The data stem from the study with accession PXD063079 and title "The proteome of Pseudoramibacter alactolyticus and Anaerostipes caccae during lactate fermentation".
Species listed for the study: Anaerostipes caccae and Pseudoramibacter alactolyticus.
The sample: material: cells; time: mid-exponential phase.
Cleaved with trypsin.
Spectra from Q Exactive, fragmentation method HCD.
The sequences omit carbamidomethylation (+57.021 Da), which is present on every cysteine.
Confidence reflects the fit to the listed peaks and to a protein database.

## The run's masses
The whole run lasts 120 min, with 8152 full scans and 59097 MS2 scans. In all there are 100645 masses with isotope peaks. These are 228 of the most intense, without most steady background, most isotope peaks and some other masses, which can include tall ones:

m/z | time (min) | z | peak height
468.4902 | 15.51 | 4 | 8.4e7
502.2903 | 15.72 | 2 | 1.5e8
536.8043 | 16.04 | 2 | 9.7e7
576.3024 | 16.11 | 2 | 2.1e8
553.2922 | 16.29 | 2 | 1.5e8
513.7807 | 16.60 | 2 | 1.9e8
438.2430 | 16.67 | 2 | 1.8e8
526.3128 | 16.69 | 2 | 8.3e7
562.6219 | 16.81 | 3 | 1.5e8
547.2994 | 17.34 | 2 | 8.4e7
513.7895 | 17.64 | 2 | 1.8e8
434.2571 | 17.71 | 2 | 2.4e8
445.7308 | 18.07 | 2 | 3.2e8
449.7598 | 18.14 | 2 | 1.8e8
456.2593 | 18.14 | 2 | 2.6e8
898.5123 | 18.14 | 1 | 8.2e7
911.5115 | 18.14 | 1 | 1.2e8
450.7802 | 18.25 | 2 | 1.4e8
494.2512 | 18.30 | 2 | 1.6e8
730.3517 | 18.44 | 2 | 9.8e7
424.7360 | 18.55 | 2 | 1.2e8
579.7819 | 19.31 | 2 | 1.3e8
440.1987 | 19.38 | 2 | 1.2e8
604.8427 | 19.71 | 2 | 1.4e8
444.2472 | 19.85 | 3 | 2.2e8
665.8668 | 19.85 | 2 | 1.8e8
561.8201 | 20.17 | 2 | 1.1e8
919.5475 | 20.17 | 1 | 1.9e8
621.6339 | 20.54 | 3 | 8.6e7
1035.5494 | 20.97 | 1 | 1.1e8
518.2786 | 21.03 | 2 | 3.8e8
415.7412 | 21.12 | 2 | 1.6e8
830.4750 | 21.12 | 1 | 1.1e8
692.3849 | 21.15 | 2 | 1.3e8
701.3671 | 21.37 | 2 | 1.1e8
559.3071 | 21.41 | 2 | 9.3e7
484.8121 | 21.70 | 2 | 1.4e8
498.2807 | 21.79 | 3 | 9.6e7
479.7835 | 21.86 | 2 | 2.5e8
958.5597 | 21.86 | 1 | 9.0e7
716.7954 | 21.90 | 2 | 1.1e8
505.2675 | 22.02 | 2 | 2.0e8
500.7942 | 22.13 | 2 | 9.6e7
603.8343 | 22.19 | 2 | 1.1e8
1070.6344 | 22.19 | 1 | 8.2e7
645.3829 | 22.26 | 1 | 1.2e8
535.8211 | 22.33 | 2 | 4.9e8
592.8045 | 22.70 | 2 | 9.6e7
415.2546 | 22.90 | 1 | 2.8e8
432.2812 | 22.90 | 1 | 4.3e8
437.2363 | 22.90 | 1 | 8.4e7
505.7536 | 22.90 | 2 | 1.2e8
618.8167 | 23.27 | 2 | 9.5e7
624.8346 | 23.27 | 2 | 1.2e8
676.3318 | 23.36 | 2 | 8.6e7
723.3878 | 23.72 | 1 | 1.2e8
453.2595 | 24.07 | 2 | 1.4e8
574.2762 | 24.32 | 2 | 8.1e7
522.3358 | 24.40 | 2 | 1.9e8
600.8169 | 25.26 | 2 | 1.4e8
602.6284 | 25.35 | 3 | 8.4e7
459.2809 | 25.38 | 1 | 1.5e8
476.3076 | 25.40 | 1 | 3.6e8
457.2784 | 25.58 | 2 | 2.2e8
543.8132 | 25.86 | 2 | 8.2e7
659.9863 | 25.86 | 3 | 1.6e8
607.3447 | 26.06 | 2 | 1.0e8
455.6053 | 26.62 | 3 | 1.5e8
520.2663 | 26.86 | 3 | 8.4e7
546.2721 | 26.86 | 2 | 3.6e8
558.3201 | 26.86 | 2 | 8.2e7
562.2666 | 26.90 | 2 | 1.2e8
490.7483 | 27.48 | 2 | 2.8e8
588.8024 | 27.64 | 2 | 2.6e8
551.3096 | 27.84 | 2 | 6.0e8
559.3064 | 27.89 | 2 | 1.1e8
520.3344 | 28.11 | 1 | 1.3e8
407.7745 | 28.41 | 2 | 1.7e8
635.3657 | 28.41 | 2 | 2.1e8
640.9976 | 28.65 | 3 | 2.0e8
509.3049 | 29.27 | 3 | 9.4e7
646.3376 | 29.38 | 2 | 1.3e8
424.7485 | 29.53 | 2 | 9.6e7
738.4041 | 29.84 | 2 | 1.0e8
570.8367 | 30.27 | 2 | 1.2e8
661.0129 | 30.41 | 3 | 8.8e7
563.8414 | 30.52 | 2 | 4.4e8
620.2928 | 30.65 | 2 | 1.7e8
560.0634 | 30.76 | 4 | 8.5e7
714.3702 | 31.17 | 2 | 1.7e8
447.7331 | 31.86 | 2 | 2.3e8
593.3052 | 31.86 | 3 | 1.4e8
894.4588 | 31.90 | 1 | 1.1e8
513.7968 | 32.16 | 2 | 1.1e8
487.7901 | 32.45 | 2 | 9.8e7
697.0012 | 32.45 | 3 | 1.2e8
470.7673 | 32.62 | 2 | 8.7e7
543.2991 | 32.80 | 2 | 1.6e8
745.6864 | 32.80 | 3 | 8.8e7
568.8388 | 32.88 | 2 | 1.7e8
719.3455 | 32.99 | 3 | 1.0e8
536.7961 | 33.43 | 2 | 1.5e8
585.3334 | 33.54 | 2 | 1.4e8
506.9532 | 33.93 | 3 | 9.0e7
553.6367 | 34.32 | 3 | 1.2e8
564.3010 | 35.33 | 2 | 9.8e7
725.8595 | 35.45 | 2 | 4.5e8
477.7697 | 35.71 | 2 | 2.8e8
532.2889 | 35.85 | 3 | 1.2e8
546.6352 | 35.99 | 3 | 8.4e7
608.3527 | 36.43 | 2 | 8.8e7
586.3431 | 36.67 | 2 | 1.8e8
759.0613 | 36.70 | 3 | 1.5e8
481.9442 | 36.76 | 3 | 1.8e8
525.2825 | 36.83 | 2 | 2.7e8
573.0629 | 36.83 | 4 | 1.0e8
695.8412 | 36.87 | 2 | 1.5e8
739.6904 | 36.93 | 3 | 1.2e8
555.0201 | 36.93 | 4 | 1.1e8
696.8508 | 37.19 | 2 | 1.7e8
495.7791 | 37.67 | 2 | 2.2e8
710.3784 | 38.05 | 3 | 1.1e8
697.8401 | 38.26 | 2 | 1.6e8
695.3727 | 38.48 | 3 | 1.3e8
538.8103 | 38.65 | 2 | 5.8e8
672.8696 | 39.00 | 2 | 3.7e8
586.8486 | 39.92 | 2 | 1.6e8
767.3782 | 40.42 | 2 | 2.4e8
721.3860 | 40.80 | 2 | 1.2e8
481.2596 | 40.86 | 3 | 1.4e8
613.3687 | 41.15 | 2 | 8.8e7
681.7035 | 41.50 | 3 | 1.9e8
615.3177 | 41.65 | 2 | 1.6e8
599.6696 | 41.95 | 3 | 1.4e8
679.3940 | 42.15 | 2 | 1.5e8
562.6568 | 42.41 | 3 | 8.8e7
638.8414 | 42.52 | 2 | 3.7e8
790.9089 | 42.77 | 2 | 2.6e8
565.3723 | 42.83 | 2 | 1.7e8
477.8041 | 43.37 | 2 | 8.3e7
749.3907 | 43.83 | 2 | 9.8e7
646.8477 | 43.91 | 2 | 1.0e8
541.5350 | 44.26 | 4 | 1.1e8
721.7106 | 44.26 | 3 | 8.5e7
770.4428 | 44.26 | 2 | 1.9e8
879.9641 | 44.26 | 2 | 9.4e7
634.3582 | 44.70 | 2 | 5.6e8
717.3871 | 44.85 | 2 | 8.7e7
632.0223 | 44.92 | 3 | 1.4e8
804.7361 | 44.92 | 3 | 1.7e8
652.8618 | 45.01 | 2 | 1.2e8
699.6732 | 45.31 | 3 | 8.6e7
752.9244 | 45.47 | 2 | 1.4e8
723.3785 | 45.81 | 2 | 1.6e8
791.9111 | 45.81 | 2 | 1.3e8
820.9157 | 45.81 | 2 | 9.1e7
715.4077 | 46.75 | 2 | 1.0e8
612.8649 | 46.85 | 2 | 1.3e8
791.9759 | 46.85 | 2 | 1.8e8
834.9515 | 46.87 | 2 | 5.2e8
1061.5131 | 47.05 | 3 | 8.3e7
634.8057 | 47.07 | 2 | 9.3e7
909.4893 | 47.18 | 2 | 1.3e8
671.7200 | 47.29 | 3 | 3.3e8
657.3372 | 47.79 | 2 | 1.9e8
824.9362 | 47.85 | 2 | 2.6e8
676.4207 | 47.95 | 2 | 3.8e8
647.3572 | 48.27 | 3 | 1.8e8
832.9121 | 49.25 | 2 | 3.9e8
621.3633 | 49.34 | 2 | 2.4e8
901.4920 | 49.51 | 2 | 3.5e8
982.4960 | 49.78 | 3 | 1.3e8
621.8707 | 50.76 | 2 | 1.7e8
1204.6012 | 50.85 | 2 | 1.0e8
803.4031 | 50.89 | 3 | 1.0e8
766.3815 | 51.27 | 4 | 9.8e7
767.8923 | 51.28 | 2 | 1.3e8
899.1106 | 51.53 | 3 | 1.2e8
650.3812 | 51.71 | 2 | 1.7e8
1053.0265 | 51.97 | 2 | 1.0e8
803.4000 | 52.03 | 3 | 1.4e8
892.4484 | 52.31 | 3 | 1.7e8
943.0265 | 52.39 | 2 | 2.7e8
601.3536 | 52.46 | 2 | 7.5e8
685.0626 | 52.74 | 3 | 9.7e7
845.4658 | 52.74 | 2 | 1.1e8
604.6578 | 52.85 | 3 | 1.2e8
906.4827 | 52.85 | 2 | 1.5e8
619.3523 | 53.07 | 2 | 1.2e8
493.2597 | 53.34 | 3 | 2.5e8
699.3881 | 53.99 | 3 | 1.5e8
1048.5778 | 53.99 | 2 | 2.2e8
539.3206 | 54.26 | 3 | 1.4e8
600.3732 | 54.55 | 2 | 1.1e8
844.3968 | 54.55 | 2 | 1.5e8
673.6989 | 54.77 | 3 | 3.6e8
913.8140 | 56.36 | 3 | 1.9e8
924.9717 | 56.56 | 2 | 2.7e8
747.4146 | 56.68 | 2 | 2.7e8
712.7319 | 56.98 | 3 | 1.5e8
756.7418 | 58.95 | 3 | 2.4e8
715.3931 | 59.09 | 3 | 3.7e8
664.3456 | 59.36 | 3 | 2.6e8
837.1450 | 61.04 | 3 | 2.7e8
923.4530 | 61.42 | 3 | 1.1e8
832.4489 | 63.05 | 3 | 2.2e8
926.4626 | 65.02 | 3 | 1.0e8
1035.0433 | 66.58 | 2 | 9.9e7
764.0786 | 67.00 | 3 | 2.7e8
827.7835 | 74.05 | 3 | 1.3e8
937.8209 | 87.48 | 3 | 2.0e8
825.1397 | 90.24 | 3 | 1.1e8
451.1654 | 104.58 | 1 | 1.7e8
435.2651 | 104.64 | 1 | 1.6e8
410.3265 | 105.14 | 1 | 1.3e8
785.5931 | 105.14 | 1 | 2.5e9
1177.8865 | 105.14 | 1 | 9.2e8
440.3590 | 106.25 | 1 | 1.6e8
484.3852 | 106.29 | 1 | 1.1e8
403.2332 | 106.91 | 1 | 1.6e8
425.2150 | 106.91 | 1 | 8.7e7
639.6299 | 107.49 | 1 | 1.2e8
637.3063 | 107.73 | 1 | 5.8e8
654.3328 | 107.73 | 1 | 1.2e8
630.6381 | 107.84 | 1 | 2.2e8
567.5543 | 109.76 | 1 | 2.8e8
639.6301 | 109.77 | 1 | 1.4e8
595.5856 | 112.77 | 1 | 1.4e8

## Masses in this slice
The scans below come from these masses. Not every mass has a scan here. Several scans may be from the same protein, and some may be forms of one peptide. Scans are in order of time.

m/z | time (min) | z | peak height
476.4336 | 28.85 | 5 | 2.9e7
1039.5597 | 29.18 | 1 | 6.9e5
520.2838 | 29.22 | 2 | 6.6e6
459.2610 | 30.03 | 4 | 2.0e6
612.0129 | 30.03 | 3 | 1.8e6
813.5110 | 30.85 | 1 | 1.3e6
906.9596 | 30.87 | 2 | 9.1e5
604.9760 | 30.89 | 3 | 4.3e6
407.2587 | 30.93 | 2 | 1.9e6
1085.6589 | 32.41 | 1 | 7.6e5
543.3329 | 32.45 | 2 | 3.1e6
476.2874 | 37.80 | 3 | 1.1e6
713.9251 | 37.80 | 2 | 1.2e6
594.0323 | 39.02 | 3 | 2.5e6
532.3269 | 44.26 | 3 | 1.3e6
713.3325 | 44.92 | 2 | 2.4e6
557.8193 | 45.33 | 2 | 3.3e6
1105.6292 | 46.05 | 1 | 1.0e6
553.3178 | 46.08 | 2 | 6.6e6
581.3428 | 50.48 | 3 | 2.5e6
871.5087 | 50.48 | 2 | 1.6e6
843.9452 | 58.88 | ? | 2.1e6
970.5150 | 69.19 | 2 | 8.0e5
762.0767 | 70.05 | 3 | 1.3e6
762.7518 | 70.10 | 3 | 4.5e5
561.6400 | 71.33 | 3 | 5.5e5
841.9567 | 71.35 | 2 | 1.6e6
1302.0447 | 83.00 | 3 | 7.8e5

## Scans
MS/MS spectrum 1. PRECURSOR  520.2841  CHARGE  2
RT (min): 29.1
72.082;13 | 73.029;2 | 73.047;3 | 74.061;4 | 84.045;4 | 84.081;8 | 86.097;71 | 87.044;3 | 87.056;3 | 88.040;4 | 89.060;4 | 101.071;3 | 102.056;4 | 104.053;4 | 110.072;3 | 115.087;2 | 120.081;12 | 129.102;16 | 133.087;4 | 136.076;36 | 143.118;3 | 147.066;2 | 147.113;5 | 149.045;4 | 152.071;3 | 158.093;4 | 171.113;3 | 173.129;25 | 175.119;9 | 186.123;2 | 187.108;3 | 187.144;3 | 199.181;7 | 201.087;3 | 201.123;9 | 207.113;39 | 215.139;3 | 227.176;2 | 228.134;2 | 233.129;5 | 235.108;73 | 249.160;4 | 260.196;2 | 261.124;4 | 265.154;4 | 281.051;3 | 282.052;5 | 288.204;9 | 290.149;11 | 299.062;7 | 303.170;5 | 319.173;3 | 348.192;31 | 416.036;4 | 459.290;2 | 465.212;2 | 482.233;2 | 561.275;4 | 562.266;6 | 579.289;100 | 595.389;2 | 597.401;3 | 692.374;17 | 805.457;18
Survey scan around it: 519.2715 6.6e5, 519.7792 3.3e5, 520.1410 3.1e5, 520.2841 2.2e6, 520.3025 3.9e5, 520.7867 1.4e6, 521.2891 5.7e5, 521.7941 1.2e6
Sequences that fit:
#1 AYLIPYGSR | 99%
From: DNA-directed RNA polymerase subunit beta' (rpoC, B0MHE6, Anaerostipes caccae)
Marked peaks:
86.097 → imm L/I
136.076 → imm Y
158.093 → y1-NH3+
175.119 → y1+
199.181 → int(LI-CO)
207.113 → a2+
227.176 → int(LI)
233.129 → int(PY-CO)
235.108 → b2+
261.124 → int(PY)
290.149 → y5++
319.173 → y3+
348.192 → b3+
465.212 → y4-NH3+
482.233 → y4+
561.275 → y5-H2O+
562.266 → y5-NH3+
579.289 → y5+
692.374 → y6+
805.457 → y7+

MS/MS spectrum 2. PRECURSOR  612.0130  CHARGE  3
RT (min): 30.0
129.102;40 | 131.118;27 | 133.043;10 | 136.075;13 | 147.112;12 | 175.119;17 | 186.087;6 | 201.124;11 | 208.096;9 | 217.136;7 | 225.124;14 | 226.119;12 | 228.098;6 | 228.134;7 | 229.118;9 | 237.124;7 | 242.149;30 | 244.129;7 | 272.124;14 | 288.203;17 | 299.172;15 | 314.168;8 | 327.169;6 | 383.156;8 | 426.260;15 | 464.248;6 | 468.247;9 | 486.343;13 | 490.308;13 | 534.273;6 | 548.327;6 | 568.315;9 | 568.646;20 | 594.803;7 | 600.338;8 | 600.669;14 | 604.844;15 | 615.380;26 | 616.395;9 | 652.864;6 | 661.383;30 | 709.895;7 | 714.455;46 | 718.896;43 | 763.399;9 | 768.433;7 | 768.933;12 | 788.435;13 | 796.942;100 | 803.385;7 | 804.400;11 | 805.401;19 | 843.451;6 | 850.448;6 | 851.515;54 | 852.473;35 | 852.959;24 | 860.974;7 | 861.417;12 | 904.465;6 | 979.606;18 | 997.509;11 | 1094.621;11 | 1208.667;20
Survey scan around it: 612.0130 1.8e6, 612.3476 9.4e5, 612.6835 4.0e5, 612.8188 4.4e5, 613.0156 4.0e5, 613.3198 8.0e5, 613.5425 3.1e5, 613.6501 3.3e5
Sequences that fit:
#1 LQGVDINDKHVEVIVR | 99%
From: DNA-directed RNA polymerase subunit beta' (rpoC, B0MHE6, Anaerostipes caccae)
Marked peaks:
175.119 → y1+
186.087 → int(QG)
201.124 → int(DI-CO)
225.124 → b2-NH3+
228.134 → int(IN)
229.118 → int(DI)
242.149 → b2+
244.129 → int(DK)
272.124 → int(GVD)
299.172 → b3+
426.260 → y7++
486.343 → y4+
490.308 → y8++
604.844 → y10++
615.380 → y5+
652.864 → y11-NH3++
661.383 → y11++
709.895 → y12-H2O++
714.455 → y6+
718.896 → y12++
768.433 → y13++
768.933 → y13++ isotope
788.435 → y14-NH3++
796.942 → y14++
851.515 → y7+
852.473 → y15-NH3++
860.974 → y15++
979.606 → y8+
1094.621 → y9+
1208.667 → y10+

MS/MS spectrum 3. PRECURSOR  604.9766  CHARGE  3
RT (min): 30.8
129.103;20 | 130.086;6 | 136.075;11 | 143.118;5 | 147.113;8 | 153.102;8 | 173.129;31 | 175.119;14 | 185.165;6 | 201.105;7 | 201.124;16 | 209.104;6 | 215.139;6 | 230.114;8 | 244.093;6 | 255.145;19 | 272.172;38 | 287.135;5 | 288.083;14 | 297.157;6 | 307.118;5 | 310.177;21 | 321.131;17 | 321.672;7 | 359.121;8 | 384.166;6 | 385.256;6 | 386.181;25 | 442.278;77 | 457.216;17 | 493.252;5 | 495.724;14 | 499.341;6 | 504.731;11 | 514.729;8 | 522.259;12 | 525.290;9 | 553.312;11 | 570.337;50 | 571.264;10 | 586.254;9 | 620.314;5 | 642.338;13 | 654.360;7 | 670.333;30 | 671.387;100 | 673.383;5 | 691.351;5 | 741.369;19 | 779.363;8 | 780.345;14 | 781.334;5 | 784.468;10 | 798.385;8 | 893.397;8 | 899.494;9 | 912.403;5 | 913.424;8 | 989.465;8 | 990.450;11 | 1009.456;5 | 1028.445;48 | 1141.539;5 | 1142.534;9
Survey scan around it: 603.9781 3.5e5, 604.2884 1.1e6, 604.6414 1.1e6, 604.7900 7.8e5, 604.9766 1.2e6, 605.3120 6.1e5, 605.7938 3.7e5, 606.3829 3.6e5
Sequences that fit:
#1 TFHAGGVAGDDITQGLPR picked at isotope +1 | 99%
From: DNA-directed RNA polymerase subunit beta' (rpoC, B0MHE6, Anaerostipes caccae)
Marked peaks:
175.119 → y1+
209.104 → int(HA)
215.139 → int(IT)
230.114 → int(TQ)
244.093 → int(AGD)
255.145 → y2-NH3+
272.172 → y2+
287.135 → int(TQG)
288.083 → int(GDD)
359.121 → int(AGDD)
385.256 → y3+
386.181 → b3+
442.278 → y4+
457.216 → b4+
514.729 → b11++
553.312 → y5-NH3+
570.337 → y5+
571.264 → b6+
642.338 → a7+
654.360 → y6-NH3+
670.333 → b7+
671.387 → y6+
741.369 → b8+
784.468 → y7+
798.385 → b9+
899.494 → y8+
913.424 → b10+
1028.445 → b11+
1141.539 → b12+
1142.534 → b12+ isotope

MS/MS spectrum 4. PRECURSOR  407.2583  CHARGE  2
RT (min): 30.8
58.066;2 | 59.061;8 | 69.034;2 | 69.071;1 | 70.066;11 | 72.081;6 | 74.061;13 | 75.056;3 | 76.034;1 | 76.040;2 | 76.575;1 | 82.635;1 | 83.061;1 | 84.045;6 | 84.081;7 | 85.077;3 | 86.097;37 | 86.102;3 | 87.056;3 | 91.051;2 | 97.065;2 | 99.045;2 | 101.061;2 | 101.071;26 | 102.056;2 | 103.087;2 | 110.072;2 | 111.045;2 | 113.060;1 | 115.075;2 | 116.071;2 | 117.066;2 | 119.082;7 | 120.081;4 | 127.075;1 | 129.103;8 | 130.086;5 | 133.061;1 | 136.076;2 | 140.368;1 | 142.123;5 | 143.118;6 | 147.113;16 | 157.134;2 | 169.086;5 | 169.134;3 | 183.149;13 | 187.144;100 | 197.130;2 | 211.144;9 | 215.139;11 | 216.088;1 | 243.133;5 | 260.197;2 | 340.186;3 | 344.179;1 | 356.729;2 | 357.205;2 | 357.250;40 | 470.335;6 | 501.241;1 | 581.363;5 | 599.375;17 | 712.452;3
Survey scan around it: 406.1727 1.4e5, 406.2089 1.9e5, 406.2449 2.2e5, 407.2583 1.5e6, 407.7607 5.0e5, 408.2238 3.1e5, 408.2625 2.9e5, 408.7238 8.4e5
Sequences that fit:
#1 TIELPIK | 99%
From: DNA-directed RNA polymerase subunit beta' (rpoC, B0MHE6, Anaerostipes caccae)
Marked peaks:
70.066 → imm P
74.061 → a1+
84.045 → imm E-H2O
84.081 → imm K-NH3
86.097 → imm L/I
102.056 → imm E
129.103 → y1-H2O+
130.086 → y1-NH3+
147.113 → y1+
183.149 → int(LP-CO)
187.144 → a2+
197.130 → b2-H2O+
211.144 → int(LP)
215.139 → b2+
243.133 → int(IE)
260.197 → y2+
340.186 → int(ELP)
344.179 → b3+
356.729 → y6++
357.250 → y3+
470.335 → y4+
581.363 → y5-H2O+
599.375 → y5+
712.452 → y6+

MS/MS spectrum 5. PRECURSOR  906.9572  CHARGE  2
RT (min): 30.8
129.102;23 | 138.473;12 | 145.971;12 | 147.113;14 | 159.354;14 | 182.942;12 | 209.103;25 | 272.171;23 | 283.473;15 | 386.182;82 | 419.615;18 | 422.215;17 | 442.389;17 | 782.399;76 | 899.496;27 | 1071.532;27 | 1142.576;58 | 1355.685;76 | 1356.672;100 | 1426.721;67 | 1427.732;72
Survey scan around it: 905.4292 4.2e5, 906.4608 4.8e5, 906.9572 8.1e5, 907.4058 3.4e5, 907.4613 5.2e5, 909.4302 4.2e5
Sequences that fit:
#1 TFHAGGVAGDDITQGLPR picked at isotope +1 | 90%
From: DNA-directed RNA polymerase subunit beta' (rpoC, B0MHE6, Anaerostipes caccae)
Marked peaks:
209.103 → int(HA)
272.171 → y2+
386.182 → b3+
782.399 → y16++
899.496 → y8+
1071.532 → y10+
1142.576 → y11+
1355.685 → y14+
1426.721 → y15+
1427.732 → y15+ isotope

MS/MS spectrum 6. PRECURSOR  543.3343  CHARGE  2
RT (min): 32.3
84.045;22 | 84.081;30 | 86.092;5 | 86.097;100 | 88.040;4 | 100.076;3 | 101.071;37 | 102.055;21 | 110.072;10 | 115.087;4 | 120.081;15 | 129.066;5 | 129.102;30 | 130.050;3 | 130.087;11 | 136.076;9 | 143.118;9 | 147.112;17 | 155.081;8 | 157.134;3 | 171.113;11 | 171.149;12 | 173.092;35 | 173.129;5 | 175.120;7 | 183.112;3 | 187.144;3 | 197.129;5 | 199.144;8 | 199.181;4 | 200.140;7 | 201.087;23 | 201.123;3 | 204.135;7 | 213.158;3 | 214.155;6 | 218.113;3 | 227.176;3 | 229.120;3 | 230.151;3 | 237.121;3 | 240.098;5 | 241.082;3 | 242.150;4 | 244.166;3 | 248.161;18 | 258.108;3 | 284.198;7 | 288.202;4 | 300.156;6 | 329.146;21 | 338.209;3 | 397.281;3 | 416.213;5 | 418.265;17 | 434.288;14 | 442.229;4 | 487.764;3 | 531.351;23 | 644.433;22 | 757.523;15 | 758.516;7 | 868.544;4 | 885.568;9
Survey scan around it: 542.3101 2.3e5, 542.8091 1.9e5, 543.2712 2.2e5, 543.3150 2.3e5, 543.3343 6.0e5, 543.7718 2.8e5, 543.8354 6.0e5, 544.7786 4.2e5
Sequences that fit:
#1 AEQIILGITK | 99%
From: DNA-directed RNA polymerase subunit beta' (rpoC, B0MHE6, Anaerostipes caccae)
Marked peaks:
84.045 → imm E-H2O
84.081 → imm K-NH3
86.097 → imm L/I
101.071 → imm Q
102.055 → imm E
129.102 → y1-H2O+
130.087 → y1-NH3+
143.118 → int(LG-CO)
147.112 → y1+
171.113 → int(LG)
173.092 → a2+
199.181 → int(II-CO)
201.087 → b2+
214.155 → int(QI-CO)
227.176 → int(II)
230.151 → y2-H2O+
240.098 → int(EQ-H2O)
242.150 → int(QI)
248.161 → y2+
258.108 → int(EQ)
284.198 → int(ILG)
329.146 → b3+
397.281 → int(IILG)
418.265 → y4+
434.288 → y8-H2O++
442.229 → b4+
531.351 → y5+
644.433 → y6+
757.523 → y7+
868.544 → y8-NH3+
885.568 → y8+

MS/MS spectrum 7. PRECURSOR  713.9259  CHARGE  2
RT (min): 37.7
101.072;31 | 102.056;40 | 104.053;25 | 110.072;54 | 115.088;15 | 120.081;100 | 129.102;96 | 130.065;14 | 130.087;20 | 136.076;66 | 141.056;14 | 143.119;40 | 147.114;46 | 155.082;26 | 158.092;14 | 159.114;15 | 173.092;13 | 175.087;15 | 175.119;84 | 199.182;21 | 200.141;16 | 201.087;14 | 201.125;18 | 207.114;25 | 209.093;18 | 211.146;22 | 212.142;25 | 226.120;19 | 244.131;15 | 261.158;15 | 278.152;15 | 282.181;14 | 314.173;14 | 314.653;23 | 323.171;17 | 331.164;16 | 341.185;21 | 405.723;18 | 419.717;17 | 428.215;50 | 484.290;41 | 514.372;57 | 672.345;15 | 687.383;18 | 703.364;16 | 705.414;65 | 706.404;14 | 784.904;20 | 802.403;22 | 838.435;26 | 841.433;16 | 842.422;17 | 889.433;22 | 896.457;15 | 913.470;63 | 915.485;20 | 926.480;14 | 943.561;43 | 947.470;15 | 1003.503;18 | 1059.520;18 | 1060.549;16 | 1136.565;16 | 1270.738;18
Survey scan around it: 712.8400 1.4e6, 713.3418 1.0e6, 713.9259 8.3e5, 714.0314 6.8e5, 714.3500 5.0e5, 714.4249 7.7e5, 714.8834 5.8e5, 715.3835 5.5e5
Sequences that fit:
#1 RLVDVSQDLIIR | 90%
From: DNA-directed RNA polymerase subunit beta' (rpoC, B0MHE6, Anaerostipes caccae)
Marked peaks:
101.072 → imm Q
158.092 → y1-NH3+
175.119 → y1+
314.173 → int(VDV)
484.290 → b4+
514.372 → y4+
705.414 → parent-NH3++
896.457 → b8-NH3+
913.470 → b8+
943.561 → y8+
1270.738 → y11+

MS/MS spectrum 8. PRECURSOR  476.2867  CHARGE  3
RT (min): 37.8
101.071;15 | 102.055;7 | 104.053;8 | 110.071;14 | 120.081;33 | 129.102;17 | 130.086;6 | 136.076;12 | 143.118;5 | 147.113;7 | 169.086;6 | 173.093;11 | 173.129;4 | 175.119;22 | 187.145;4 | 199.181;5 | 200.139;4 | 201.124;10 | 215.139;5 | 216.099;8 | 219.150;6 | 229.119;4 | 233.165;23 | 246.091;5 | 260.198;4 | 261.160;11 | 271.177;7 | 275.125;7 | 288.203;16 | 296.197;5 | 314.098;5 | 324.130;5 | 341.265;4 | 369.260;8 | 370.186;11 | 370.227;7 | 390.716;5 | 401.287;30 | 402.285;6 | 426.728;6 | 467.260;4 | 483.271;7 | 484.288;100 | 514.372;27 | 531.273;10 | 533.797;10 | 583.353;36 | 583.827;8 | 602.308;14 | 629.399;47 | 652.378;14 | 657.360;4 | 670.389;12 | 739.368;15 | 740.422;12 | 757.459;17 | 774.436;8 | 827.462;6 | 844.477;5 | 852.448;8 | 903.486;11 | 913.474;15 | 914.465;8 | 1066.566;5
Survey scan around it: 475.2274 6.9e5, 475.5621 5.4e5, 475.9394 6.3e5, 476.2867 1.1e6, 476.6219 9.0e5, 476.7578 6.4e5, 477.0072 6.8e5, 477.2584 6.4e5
The same neutral mass as scan 7, at another charge and at about the same time. Shared peaks include that scan's b4+, b8+, y1+ and y4+.
Sequences that fit:
#1 RLVDVSQDLIIR | 99%
From: DNA-directed RNA polymerase subunit beta' (rpoC, B0MHE6, Anaerostipes caccae)
Marked peaks:
101.071 → imm Q
175.119 → y1+
201.124 → int(DL-CO)
216.099 → int(SQ)
229.119 → int(DL)
271.177 → y2-NH3+
288.203 → y2+
341.265 → a3+
369.260 → b3+
370.227 → y6-H2O++
401.287 → y3+
467.260 → b4-NH3+
484.288 → b4+
514.372 → y4+
583.353 → b5+
629.399 → y5+
652.378 → b6-H2O+
670.389 → b6+
757.459 → y6+
827.462 → y7-NH3+
913.474 → b8+

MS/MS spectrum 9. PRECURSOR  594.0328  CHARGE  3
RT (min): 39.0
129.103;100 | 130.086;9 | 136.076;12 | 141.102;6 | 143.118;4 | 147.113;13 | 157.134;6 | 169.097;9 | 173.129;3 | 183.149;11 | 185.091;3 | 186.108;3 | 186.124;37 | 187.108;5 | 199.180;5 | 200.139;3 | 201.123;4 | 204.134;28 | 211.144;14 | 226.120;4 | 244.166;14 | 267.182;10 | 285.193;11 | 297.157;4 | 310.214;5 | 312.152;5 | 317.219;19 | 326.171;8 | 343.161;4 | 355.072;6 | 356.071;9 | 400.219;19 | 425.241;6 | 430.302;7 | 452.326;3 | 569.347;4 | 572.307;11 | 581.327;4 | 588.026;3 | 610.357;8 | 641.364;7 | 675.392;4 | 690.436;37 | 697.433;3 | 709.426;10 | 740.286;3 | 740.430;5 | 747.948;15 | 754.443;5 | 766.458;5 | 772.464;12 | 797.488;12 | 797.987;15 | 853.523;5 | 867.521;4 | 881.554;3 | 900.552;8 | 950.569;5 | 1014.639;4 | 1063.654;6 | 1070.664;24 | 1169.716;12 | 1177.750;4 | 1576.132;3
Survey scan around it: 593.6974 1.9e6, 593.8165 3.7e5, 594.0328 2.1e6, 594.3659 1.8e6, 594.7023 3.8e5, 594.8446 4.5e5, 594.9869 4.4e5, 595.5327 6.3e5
Sequences that fit:
#1 GKVDPLVGLKENVILGK picked at isotope +1 | 99%
From: DNA-directed RNA polymerase subunit beta' (rpoC, B0MHE6, Anaerostipes caccae)
Marked peaks:
129.103 → y1-H2O+
130.086 → y1-NH3+
147.113 → y1+
169.097 → b2-NH3+
183.149 → int(PL-CO)
186.124 → b2+
187.108 → y2-NH3+
204.134 → y2+
211.144 → int(PL)
267.182 → b3-H2O+
285.193 → b3+
310.214 → int(PLV)
317.219 → y3+
326.171 → int(DPL)
343.161 → int(ENV)
400.219 → b4+
425.241 → int(VDPL)
430.302 → y4+
588.026 → parent-NH3+++
610.357 → b6+
675.392 → b13++
690.436 → y13++
709.426 → b7+
747.948 → y14++
754.443 → y7-H2O+
772.464 → y7+
797.488 → y15++
797.987 → y15++ isotope
900.552 → y8+
1070.664 → y10+
1169.716 → y11+

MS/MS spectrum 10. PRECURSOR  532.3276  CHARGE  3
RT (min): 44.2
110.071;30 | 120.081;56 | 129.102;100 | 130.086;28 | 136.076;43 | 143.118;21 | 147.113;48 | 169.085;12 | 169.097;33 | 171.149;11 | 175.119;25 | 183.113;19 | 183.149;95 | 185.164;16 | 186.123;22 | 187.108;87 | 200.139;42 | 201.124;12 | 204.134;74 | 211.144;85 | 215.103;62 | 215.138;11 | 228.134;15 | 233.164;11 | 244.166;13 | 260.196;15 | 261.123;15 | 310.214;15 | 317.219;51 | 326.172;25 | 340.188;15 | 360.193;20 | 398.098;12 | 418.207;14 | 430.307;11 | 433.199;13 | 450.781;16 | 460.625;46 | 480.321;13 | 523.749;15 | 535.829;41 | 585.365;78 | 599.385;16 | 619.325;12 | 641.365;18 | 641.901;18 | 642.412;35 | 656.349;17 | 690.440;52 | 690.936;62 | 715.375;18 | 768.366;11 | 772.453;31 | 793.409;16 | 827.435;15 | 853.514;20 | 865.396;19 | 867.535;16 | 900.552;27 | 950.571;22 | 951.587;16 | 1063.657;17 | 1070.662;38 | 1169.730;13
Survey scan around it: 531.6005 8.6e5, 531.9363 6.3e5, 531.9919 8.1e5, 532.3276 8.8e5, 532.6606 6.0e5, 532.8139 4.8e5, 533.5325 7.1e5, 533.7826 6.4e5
Sequences that fit:
#1 VDPLVGLKENVILGK picked at isotope +1 | 99%
From: DNA-directed RNA polymerase subunit beta' (rpoC, B0MHE6, Anaerostipes caccae)
Marked peaks:
129.102 → y1-H2O+
130.086 → y1-NH3+
147.113 → y1+
186.123 → y2-H2O+
187.108 → a2+
204.134 → y2+
215.103 → b2+
310.214 → int(PLV)
317.219 → y3+
326.172 → int(DPL)
430.307 → y4+
450.781 → y8++
460.625 → y13+++
480.321 → int(PLVGL)
535.829 → y10++
585.365 → y11++
641.901 → y12++
690.440 → y13++
690.936 → y13++ isotope
772.453 → y7+
900.552 → y8+
1070.662 → y10+
1169.730 → y11+

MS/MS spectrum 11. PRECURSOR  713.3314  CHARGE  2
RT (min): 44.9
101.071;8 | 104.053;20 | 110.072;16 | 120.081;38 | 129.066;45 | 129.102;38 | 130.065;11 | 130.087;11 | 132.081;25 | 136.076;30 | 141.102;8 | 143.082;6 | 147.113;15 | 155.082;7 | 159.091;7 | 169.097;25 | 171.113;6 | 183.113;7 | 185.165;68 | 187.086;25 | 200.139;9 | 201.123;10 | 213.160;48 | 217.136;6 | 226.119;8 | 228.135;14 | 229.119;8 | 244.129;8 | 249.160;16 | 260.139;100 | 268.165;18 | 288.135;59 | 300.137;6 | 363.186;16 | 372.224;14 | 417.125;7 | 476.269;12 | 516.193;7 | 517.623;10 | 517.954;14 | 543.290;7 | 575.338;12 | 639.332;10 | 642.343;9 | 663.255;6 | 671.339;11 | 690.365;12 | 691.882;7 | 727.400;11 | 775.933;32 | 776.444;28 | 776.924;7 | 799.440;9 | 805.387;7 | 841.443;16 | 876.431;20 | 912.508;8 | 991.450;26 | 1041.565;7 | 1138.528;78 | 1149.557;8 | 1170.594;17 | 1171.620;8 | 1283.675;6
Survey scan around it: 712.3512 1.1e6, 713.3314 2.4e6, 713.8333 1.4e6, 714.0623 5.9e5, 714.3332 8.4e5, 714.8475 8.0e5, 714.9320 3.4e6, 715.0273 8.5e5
Sequences that fit:
#1 TWFDADDVLTDK | 99%
From: DNA-directed RNA polymerase subunit beta' (rpoC, B0MHE6, Anaerostipes caccae)
Marked peaks:
120.081 → imm F
129.102 → y1-H2O+
130.087 → y1-NH3+
147.113 → y1+
159.091 → imm W
244.129 → y2-H2O+
260.139 → a2+
288.135 → b2+
363.186 → y3+
417.125 → int(DADD)
476.269 → y4+
575.338 → y5+
690.365 → y6+
805.387 → y7+
876.431 → y8+
991.450 → y9+
1138.528 → y10+

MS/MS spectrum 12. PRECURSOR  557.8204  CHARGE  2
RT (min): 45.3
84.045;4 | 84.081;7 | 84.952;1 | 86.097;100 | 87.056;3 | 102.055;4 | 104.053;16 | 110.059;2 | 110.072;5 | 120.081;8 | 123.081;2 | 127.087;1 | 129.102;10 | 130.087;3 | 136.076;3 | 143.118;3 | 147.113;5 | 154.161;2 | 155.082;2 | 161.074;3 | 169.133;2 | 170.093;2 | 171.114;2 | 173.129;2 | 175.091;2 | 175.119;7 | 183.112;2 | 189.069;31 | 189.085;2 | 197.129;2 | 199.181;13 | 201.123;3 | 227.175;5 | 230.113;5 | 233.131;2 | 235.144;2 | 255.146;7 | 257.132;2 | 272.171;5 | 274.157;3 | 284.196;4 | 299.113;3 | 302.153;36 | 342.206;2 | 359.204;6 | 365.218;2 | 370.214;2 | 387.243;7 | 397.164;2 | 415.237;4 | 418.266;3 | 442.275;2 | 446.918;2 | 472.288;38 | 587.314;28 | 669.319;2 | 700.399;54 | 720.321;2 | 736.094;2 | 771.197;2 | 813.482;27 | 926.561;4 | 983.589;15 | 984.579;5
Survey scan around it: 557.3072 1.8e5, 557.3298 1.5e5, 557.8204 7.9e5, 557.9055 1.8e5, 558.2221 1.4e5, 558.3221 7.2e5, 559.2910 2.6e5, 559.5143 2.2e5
Sequences that fit:
#1 MGLILDISPR | 99%
From: DNA-directed RNA polymerase subunit beta' (rpoC, B0MHE6, Anaerostipes caccae)
Marked peaks:
86.097 → imm L/I
104.053 → imm M
143.118 → int(GL-CO)
161.074 → a2+
171.114 → int(GL)
173.129 → int(IS-CO)
175.119 → y1+
183.112 → int(IS-H2O)
189.069 → b2+
199.181 → int(LI-CO)
201.123 → int(IS)
227.175 → int(LI)
255.146 → y2-NH3+
272.171 → y2+
274.157 → a3+
284.196 → int(GLI)
302.153 → b3+
359.204 → y3+
387.243 → a4+
415.237 → b4+
472.288 → y4+
587.314 → y5+
700.399 → y6+
813.482 → y7+
926.561 → y8+
983.589 → y9+

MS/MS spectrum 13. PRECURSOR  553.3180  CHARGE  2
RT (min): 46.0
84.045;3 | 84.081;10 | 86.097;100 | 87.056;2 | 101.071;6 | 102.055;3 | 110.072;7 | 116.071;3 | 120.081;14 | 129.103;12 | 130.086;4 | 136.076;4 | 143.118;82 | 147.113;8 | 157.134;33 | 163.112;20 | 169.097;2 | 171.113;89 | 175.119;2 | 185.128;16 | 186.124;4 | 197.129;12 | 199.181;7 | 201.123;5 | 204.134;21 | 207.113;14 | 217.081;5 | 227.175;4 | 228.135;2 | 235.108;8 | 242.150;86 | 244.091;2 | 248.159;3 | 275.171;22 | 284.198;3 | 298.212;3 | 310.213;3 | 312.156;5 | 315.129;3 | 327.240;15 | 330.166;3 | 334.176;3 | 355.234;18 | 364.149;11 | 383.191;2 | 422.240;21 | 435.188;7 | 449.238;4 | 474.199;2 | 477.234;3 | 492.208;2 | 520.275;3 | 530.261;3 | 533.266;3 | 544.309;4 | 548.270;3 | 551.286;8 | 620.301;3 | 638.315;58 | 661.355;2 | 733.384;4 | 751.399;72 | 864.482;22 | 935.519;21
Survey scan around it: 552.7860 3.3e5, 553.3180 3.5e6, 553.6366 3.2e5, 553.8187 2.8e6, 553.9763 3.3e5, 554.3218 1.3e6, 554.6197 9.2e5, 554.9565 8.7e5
Sequences that fit:
#1 GLAIISEFAGK | 99%
From: DNA-directed RNA polymerase subunit beta' (rpoC, B0MHE6, Anaerostipes caccae)
Marked peaks:
84.045 → imm E-H2O
84.081 → imm K-NH3
86.097 → imm L/I
102.055 → imm E
120.081 → imm F
129.103 → y1-H2O+
130.086 → y1-NH3+
143.118 → a2+
147.113 → y1+
157.134 → int(LA-CO)
171.113 → b2+
185.128 → int(LA)
186.124 → y2-H2O+
199.181 → int(II-CO)
201.123 → int(IS)
204.134 → y2+
217.081 → int(SE)
227.175 → int(II)
242.150 → b3+
275.171 → y3+
298.212 → int(LAI)
312.156 → int(ISE-H2O)
327.240 → a4+
330.166 → int(ISE)
355.234 → b4+
364.149 → int(SEF)
422.240 → y4+
435.188 → int(SEFA)
477.234 → int(ISEF)
533.266 → y5-H2O+
544.309 → parent-H2O++
551.286 → y5+
620.301 → y6-H2O+
638.315 → y6+
733.384 → y7-H2O+
751.399 → y7+
864.482 → y8+
935.519 → y9+

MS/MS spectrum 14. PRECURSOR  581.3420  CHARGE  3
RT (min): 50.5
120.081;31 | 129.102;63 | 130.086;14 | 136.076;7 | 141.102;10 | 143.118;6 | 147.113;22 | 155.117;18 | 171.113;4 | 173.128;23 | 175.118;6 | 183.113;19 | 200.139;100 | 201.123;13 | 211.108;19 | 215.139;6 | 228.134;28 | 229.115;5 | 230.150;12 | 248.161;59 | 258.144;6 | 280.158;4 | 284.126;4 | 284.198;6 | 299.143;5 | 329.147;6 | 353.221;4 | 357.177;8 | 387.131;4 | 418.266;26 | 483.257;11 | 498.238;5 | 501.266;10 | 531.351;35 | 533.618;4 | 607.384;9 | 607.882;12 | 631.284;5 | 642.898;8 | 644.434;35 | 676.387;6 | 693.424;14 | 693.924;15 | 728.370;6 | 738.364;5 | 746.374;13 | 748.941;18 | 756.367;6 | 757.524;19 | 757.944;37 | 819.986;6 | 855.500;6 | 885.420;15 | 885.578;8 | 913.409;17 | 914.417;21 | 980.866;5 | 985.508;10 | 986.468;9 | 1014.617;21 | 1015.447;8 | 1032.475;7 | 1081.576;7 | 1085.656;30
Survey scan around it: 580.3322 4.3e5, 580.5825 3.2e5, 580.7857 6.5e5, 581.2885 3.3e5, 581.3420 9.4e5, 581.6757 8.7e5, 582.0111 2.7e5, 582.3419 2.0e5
Compared with scan 6, the neutral mass is about 656.35 Da heavier. Shared peaks include scan 6's y1+, y2+, y4+, y5+, y6+, y7+ and y8+.
Sequences that fit:
#1 NLETAKAEQIILGITK | 99%
From: DNA-directed RNA polymerase subunit beta' (rpoC, B0MHE6, Anaerostipes caccae)
Marked peaks:
129.102 → y1-H2O+
130.086 → y1-NH3+
143.118 → int(LG-CO)
147.113 → y1+
171.113 → int(LG)
200.139 → a2+
201.123 → y4-NH3++
211.108 → b2-NH3+
215.139 → int(IT)
228.134 → b2+
230.150 → y2-H2O+
248.161 → y2+
284.198 → int(ILG)
329.147 → int(AEQ)
357.177 → b3+
418.266 → y4+
531.351 → y5+
607.384 → y11++
607.882 → y11++ isotope
642.898 → y12++
644.434 → y6+
693.424 → y13++
693.924 → y13++ isotope
748.941 → y14-H2O++
757.524 → y7+
757.944 → y14++
885.578 → y8+
1014.617 → y9+
1085.656 → y10+

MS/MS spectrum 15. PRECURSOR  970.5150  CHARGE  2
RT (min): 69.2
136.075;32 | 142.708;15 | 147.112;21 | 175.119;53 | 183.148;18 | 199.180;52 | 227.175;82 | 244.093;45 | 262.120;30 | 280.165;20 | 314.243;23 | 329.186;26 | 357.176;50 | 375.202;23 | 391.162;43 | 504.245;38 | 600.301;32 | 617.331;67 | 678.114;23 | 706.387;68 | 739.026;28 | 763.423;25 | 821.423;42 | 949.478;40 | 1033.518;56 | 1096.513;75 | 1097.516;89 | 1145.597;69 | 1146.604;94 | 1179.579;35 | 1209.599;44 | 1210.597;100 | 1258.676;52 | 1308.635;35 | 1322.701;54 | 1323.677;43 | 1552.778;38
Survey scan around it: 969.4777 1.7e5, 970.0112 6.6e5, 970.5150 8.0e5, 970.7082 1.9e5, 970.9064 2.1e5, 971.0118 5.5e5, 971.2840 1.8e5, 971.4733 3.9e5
Sequences that fit:
#1 ILFNEIIM[Oxidation]QDLGFVDR picked at isotope +1 | 90%
From: DNA-directed RNA polymerase subunit beta' (rpoC, B0MHE6, Anaerostipes caccae)
Marked peaks:
175.119 → y1+
199.180 → a2+
227.175 → b2+
357.176 → int(NEI)
375.202 → int(LFN)
391.162 → int(FNE)
504.245 → int(LFNE)
600.301 → b5-NH3+
617.331 → b5+
706.387 → y6+
821.423 → y7+
949.478 → y8+
1096.513 → y9+
1097.516 → y9+ isotope
1145.597 → y10-CH4SO+
1146.604 → y10-CH4SO+ isotope
1209.599 → y10+
1210.597 → y10+ isotope
1258.676 → y11-CH4SO+
1322.701 → y11+

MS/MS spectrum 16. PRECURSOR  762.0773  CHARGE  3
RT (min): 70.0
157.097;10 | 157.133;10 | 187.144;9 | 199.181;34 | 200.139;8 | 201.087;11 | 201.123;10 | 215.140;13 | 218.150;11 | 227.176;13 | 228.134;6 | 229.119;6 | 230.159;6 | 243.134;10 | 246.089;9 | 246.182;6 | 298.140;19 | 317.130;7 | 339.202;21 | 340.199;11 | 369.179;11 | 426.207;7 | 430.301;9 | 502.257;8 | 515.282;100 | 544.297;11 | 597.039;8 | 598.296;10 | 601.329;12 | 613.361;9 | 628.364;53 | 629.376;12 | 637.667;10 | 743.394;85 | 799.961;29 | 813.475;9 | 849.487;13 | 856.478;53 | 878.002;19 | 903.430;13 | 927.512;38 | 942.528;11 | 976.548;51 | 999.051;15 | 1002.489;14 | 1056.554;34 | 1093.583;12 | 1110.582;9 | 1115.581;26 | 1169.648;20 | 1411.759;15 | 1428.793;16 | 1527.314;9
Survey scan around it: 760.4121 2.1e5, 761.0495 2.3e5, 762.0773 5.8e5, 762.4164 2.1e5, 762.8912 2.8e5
Sequences that fit:
#1 VGMGAESIKELLEAIDLPAEAK | 99%
From: DNA-directed RNA polymerase subunit beta' (rpoC, B0MHE6, Anaerostipes caccae)
Marked peaks:
157.097 → b2+
199.181 → int(LL-CO)
200.139 → y2-H2O+
201.087 → int(AE)
201.123 → y2-NH3+
215.140 → int(EL-CO)
218.150 → y2+
227.176 → int(LL)
229.119 → int(ID)
243.134 → int(EL)
246.089 → int(GMG)
298.140 → int(PAE)
317.130 → int(GMGA)
369.179 → int(PAEA)
515.282 → y5+
628.364 → y6+
743.394 → y7+
856.478 → y8+
927.512 → y9+
999.051 → y19++
1002.489 → b10+
1056.554 → y10+
1115.581 → b11+
1169.648 → y11+
1411.759 → y13+

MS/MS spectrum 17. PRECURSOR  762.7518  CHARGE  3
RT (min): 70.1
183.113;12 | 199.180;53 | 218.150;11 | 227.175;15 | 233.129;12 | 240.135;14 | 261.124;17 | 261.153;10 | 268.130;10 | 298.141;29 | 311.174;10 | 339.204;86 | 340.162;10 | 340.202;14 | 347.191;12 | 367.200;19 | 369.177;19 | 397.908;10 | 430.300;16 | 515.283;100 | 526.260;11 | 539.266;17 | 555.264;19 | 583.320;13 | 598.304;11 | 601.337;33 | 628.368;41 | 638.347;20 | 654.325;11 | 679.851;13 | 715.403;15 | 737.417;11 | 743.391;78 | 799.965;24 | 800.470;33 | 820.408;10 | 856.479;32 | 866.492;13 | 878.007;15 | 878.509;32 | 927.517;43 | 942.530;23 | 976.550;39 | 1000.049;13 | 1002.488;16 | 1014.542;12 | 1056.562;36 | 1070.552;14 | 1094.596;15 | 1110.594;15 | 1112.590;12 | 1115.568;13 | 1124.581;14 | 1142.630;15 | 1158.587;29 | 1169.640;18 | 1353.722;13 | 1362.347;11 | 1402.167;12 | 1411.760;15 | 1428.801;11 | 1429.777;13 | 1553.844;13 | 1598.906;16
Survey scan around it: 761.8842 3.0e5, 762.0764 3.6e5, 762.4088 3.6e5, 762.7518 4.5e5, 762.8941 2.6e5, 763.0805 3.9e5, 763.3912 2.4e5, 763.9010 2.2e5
Sequences that fit:
#1 VGMGAESIKELLEAIDLPAEAK picked at isotope +2 | 90%
From: DNA-directed RNA polymerase subunit beta' (rpoC, B0MHE6, Anaerostipes caccae)
Marked peaks:
218.150 → y2+
298.141 → int(PAE)
347.191 → y3+
369.177 → int(PAEA)
515.283 → y5+
628.368 → y6+
743.391 → y7+
820.408 → b16-NH3++
856.479 → y8+
927.517 → y9+
1002.488 → b10+
1056.562 → y10+
1115.568 → b11+
1169.640 → y11+
1411.760 → y13+

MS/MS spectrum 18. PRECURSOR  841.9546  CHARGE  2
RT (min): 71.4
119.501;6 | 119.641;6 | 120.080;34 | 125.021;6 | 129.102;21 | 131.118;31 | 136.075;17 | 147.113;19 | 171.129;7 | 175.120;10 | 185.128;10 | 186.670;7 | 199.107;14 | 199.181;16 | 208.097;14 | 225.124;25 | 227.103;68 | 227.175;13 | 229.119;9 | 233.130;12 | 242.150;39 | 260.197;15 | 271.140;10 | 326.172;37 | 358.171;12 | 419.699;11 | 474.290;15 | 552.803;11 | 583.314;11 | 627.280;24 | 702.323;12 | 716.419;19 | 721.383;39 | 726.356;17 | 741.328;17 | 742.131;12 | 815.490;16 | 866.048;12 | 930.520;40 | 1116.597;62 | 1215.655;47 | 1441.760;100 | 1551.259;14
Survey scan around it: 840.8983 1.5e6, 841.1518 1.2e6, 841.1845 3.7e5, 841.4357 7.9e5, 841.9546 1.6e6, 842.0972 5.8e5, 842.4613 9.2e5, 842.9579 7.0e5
Sequences that fit:
#1 LQPEVWDVLEDVIK | 99%
From: DNA-directed RNA polymerase subunit beta' (rpoC, B0MHE6, Anaerostipes caccae)
Marked peaks:
129.102 → y1-H2O+
147.113 → y1+
199.107 → int(PE-CO)
225.124 → b2-NH3+
227.103 → int(PE)
229.119 → int(EV)
242.150 → b2+
260.197 → y2+
326.172 → int(PEV)
474.290 → y4+
627.280 → int(PEVWD)
716.419 → y6+
721.383 → y12++
815.490 → y7+
930.520 → y8+
1116.597 → y9+
1215.655 → y10+
1441.760 → y12+

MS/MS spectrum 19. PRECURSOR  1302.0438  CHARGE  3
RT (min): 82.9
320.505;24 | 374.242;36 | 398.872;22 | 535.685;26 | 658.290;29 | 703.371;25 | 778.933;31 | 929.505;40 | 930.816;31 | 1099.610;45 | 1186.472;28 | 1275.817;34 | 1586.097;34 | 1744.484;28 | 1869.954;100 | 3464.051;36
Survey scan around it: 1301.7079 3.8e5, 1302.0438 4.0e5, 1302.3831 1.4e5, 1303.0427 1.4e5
Sequences that fit:
#1 FLLLSPNNLLKPSDGGPVAVPSQDMVLGIYYLTLEK picked at isotope +2 | 50%
From: DNA-directed RNA polymerase subunit beta' (rpoC, B0MHE6, Anaerostipes caccae), if the peptide is right
Marked peaks:
374.242 → b3+
658.290 → int(PSQDMV)
929.505 → y7+
1099.610 → y9+
1869.954 → y16+

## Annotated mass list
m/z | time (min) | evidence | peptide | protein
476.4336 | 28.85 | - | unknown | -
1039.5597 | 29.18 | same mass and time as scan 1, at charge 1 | AYLIPYGSR | rpoC
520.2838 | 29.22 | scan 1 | AYLIPYGSR | rpoC
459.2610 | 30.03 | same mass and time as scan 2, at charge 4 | LQGVDINDKHVEVIVR | rpoC
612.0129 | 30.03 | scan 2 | LQGVDINDKHVEVIVR | rpoC
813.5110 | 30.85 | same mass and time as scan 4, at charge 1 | TIELPIK | rpoC
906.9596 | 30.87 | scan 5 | TFHAGGVAGDDITQGLPR picked at isotope +1 | rpoC
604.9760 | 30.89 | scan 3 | TFHAGGVAGDDITQGLPR picked at isotope +1 | rpoC
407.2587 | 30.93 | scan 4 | TIELPIK | rpoC
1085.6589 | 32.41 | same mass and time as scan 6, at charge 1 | AEQIILGITK | rpoC
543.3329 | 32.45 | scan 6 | AEQIILGITK | rpoC
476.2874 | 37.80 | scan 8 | RLVDVSQDLIIR | rpoC
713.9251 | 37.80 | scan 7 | RLVDVSQDLIIR | rpoC
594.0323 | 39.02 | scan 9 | GKVDPLVGLKENVILGK picked at isotope +1 | rpoC
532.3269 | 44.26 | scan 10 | VDPLVGLKENVILGK picked at isotope +1 | rpoC
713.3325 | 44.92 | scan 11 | TWFDADDVLTDK | rpoC
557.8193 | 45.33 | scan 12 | MGLILDISPR | rpoC
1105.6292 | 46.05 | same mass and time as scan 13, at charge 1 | GLAIISEFAGK | rpoC
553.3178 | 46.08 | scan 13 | GLAIISEFAGK | rpoC
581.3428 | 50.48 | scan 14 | NLETAKAEQIILGITK | rpoC
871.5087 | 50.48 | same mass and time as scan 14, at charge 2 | NLETAKAEQIILGITK | rpoC
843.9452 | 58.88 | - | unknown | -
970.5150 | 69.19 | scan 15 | ILFNEIIM[Oxidation]QDLGFVDR picked at isotope +1 | rpoC
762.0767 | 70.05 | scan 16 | VGMGAESIKELLEAIDLPAEAK | rpoC
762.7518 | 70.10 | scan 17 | VGMGAESIKELLEAIDLPAEAK picked at isotope +2 | rpoC
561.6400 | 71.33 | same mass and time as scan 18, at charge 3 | LQPEVWDVLEDVIK | rpoC
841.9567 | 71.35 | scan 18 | LQPEVWDVLEDVIK | rpoC
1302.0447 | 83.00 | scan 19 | FLLLSPNNLLKPSDGGPVAVPSQDMVLGIYYLTLEK picked at isotope +2 (uncertain) | rpoC, if the peptide is right

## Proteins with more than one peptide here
- Scans 1, 2, 3, 4, 5, 6, 7, 8, 9, 10, 11, 12, 13, 14, 15, 16, 17 and 18: 15 peptides of DNA-directed RNA polymerase subunit beta' (rpoC, B0MHE6, Anaerostipes caccae). These scans cover residues 122-131, 176-197, 401-414, 570-585, 689-700, 743-749, 788-799, 928-945, 957-967, 991-999, 1047-1062, 1100-1115 and 1143-1159 of its 1191 residues. Scan 19 may belong here too.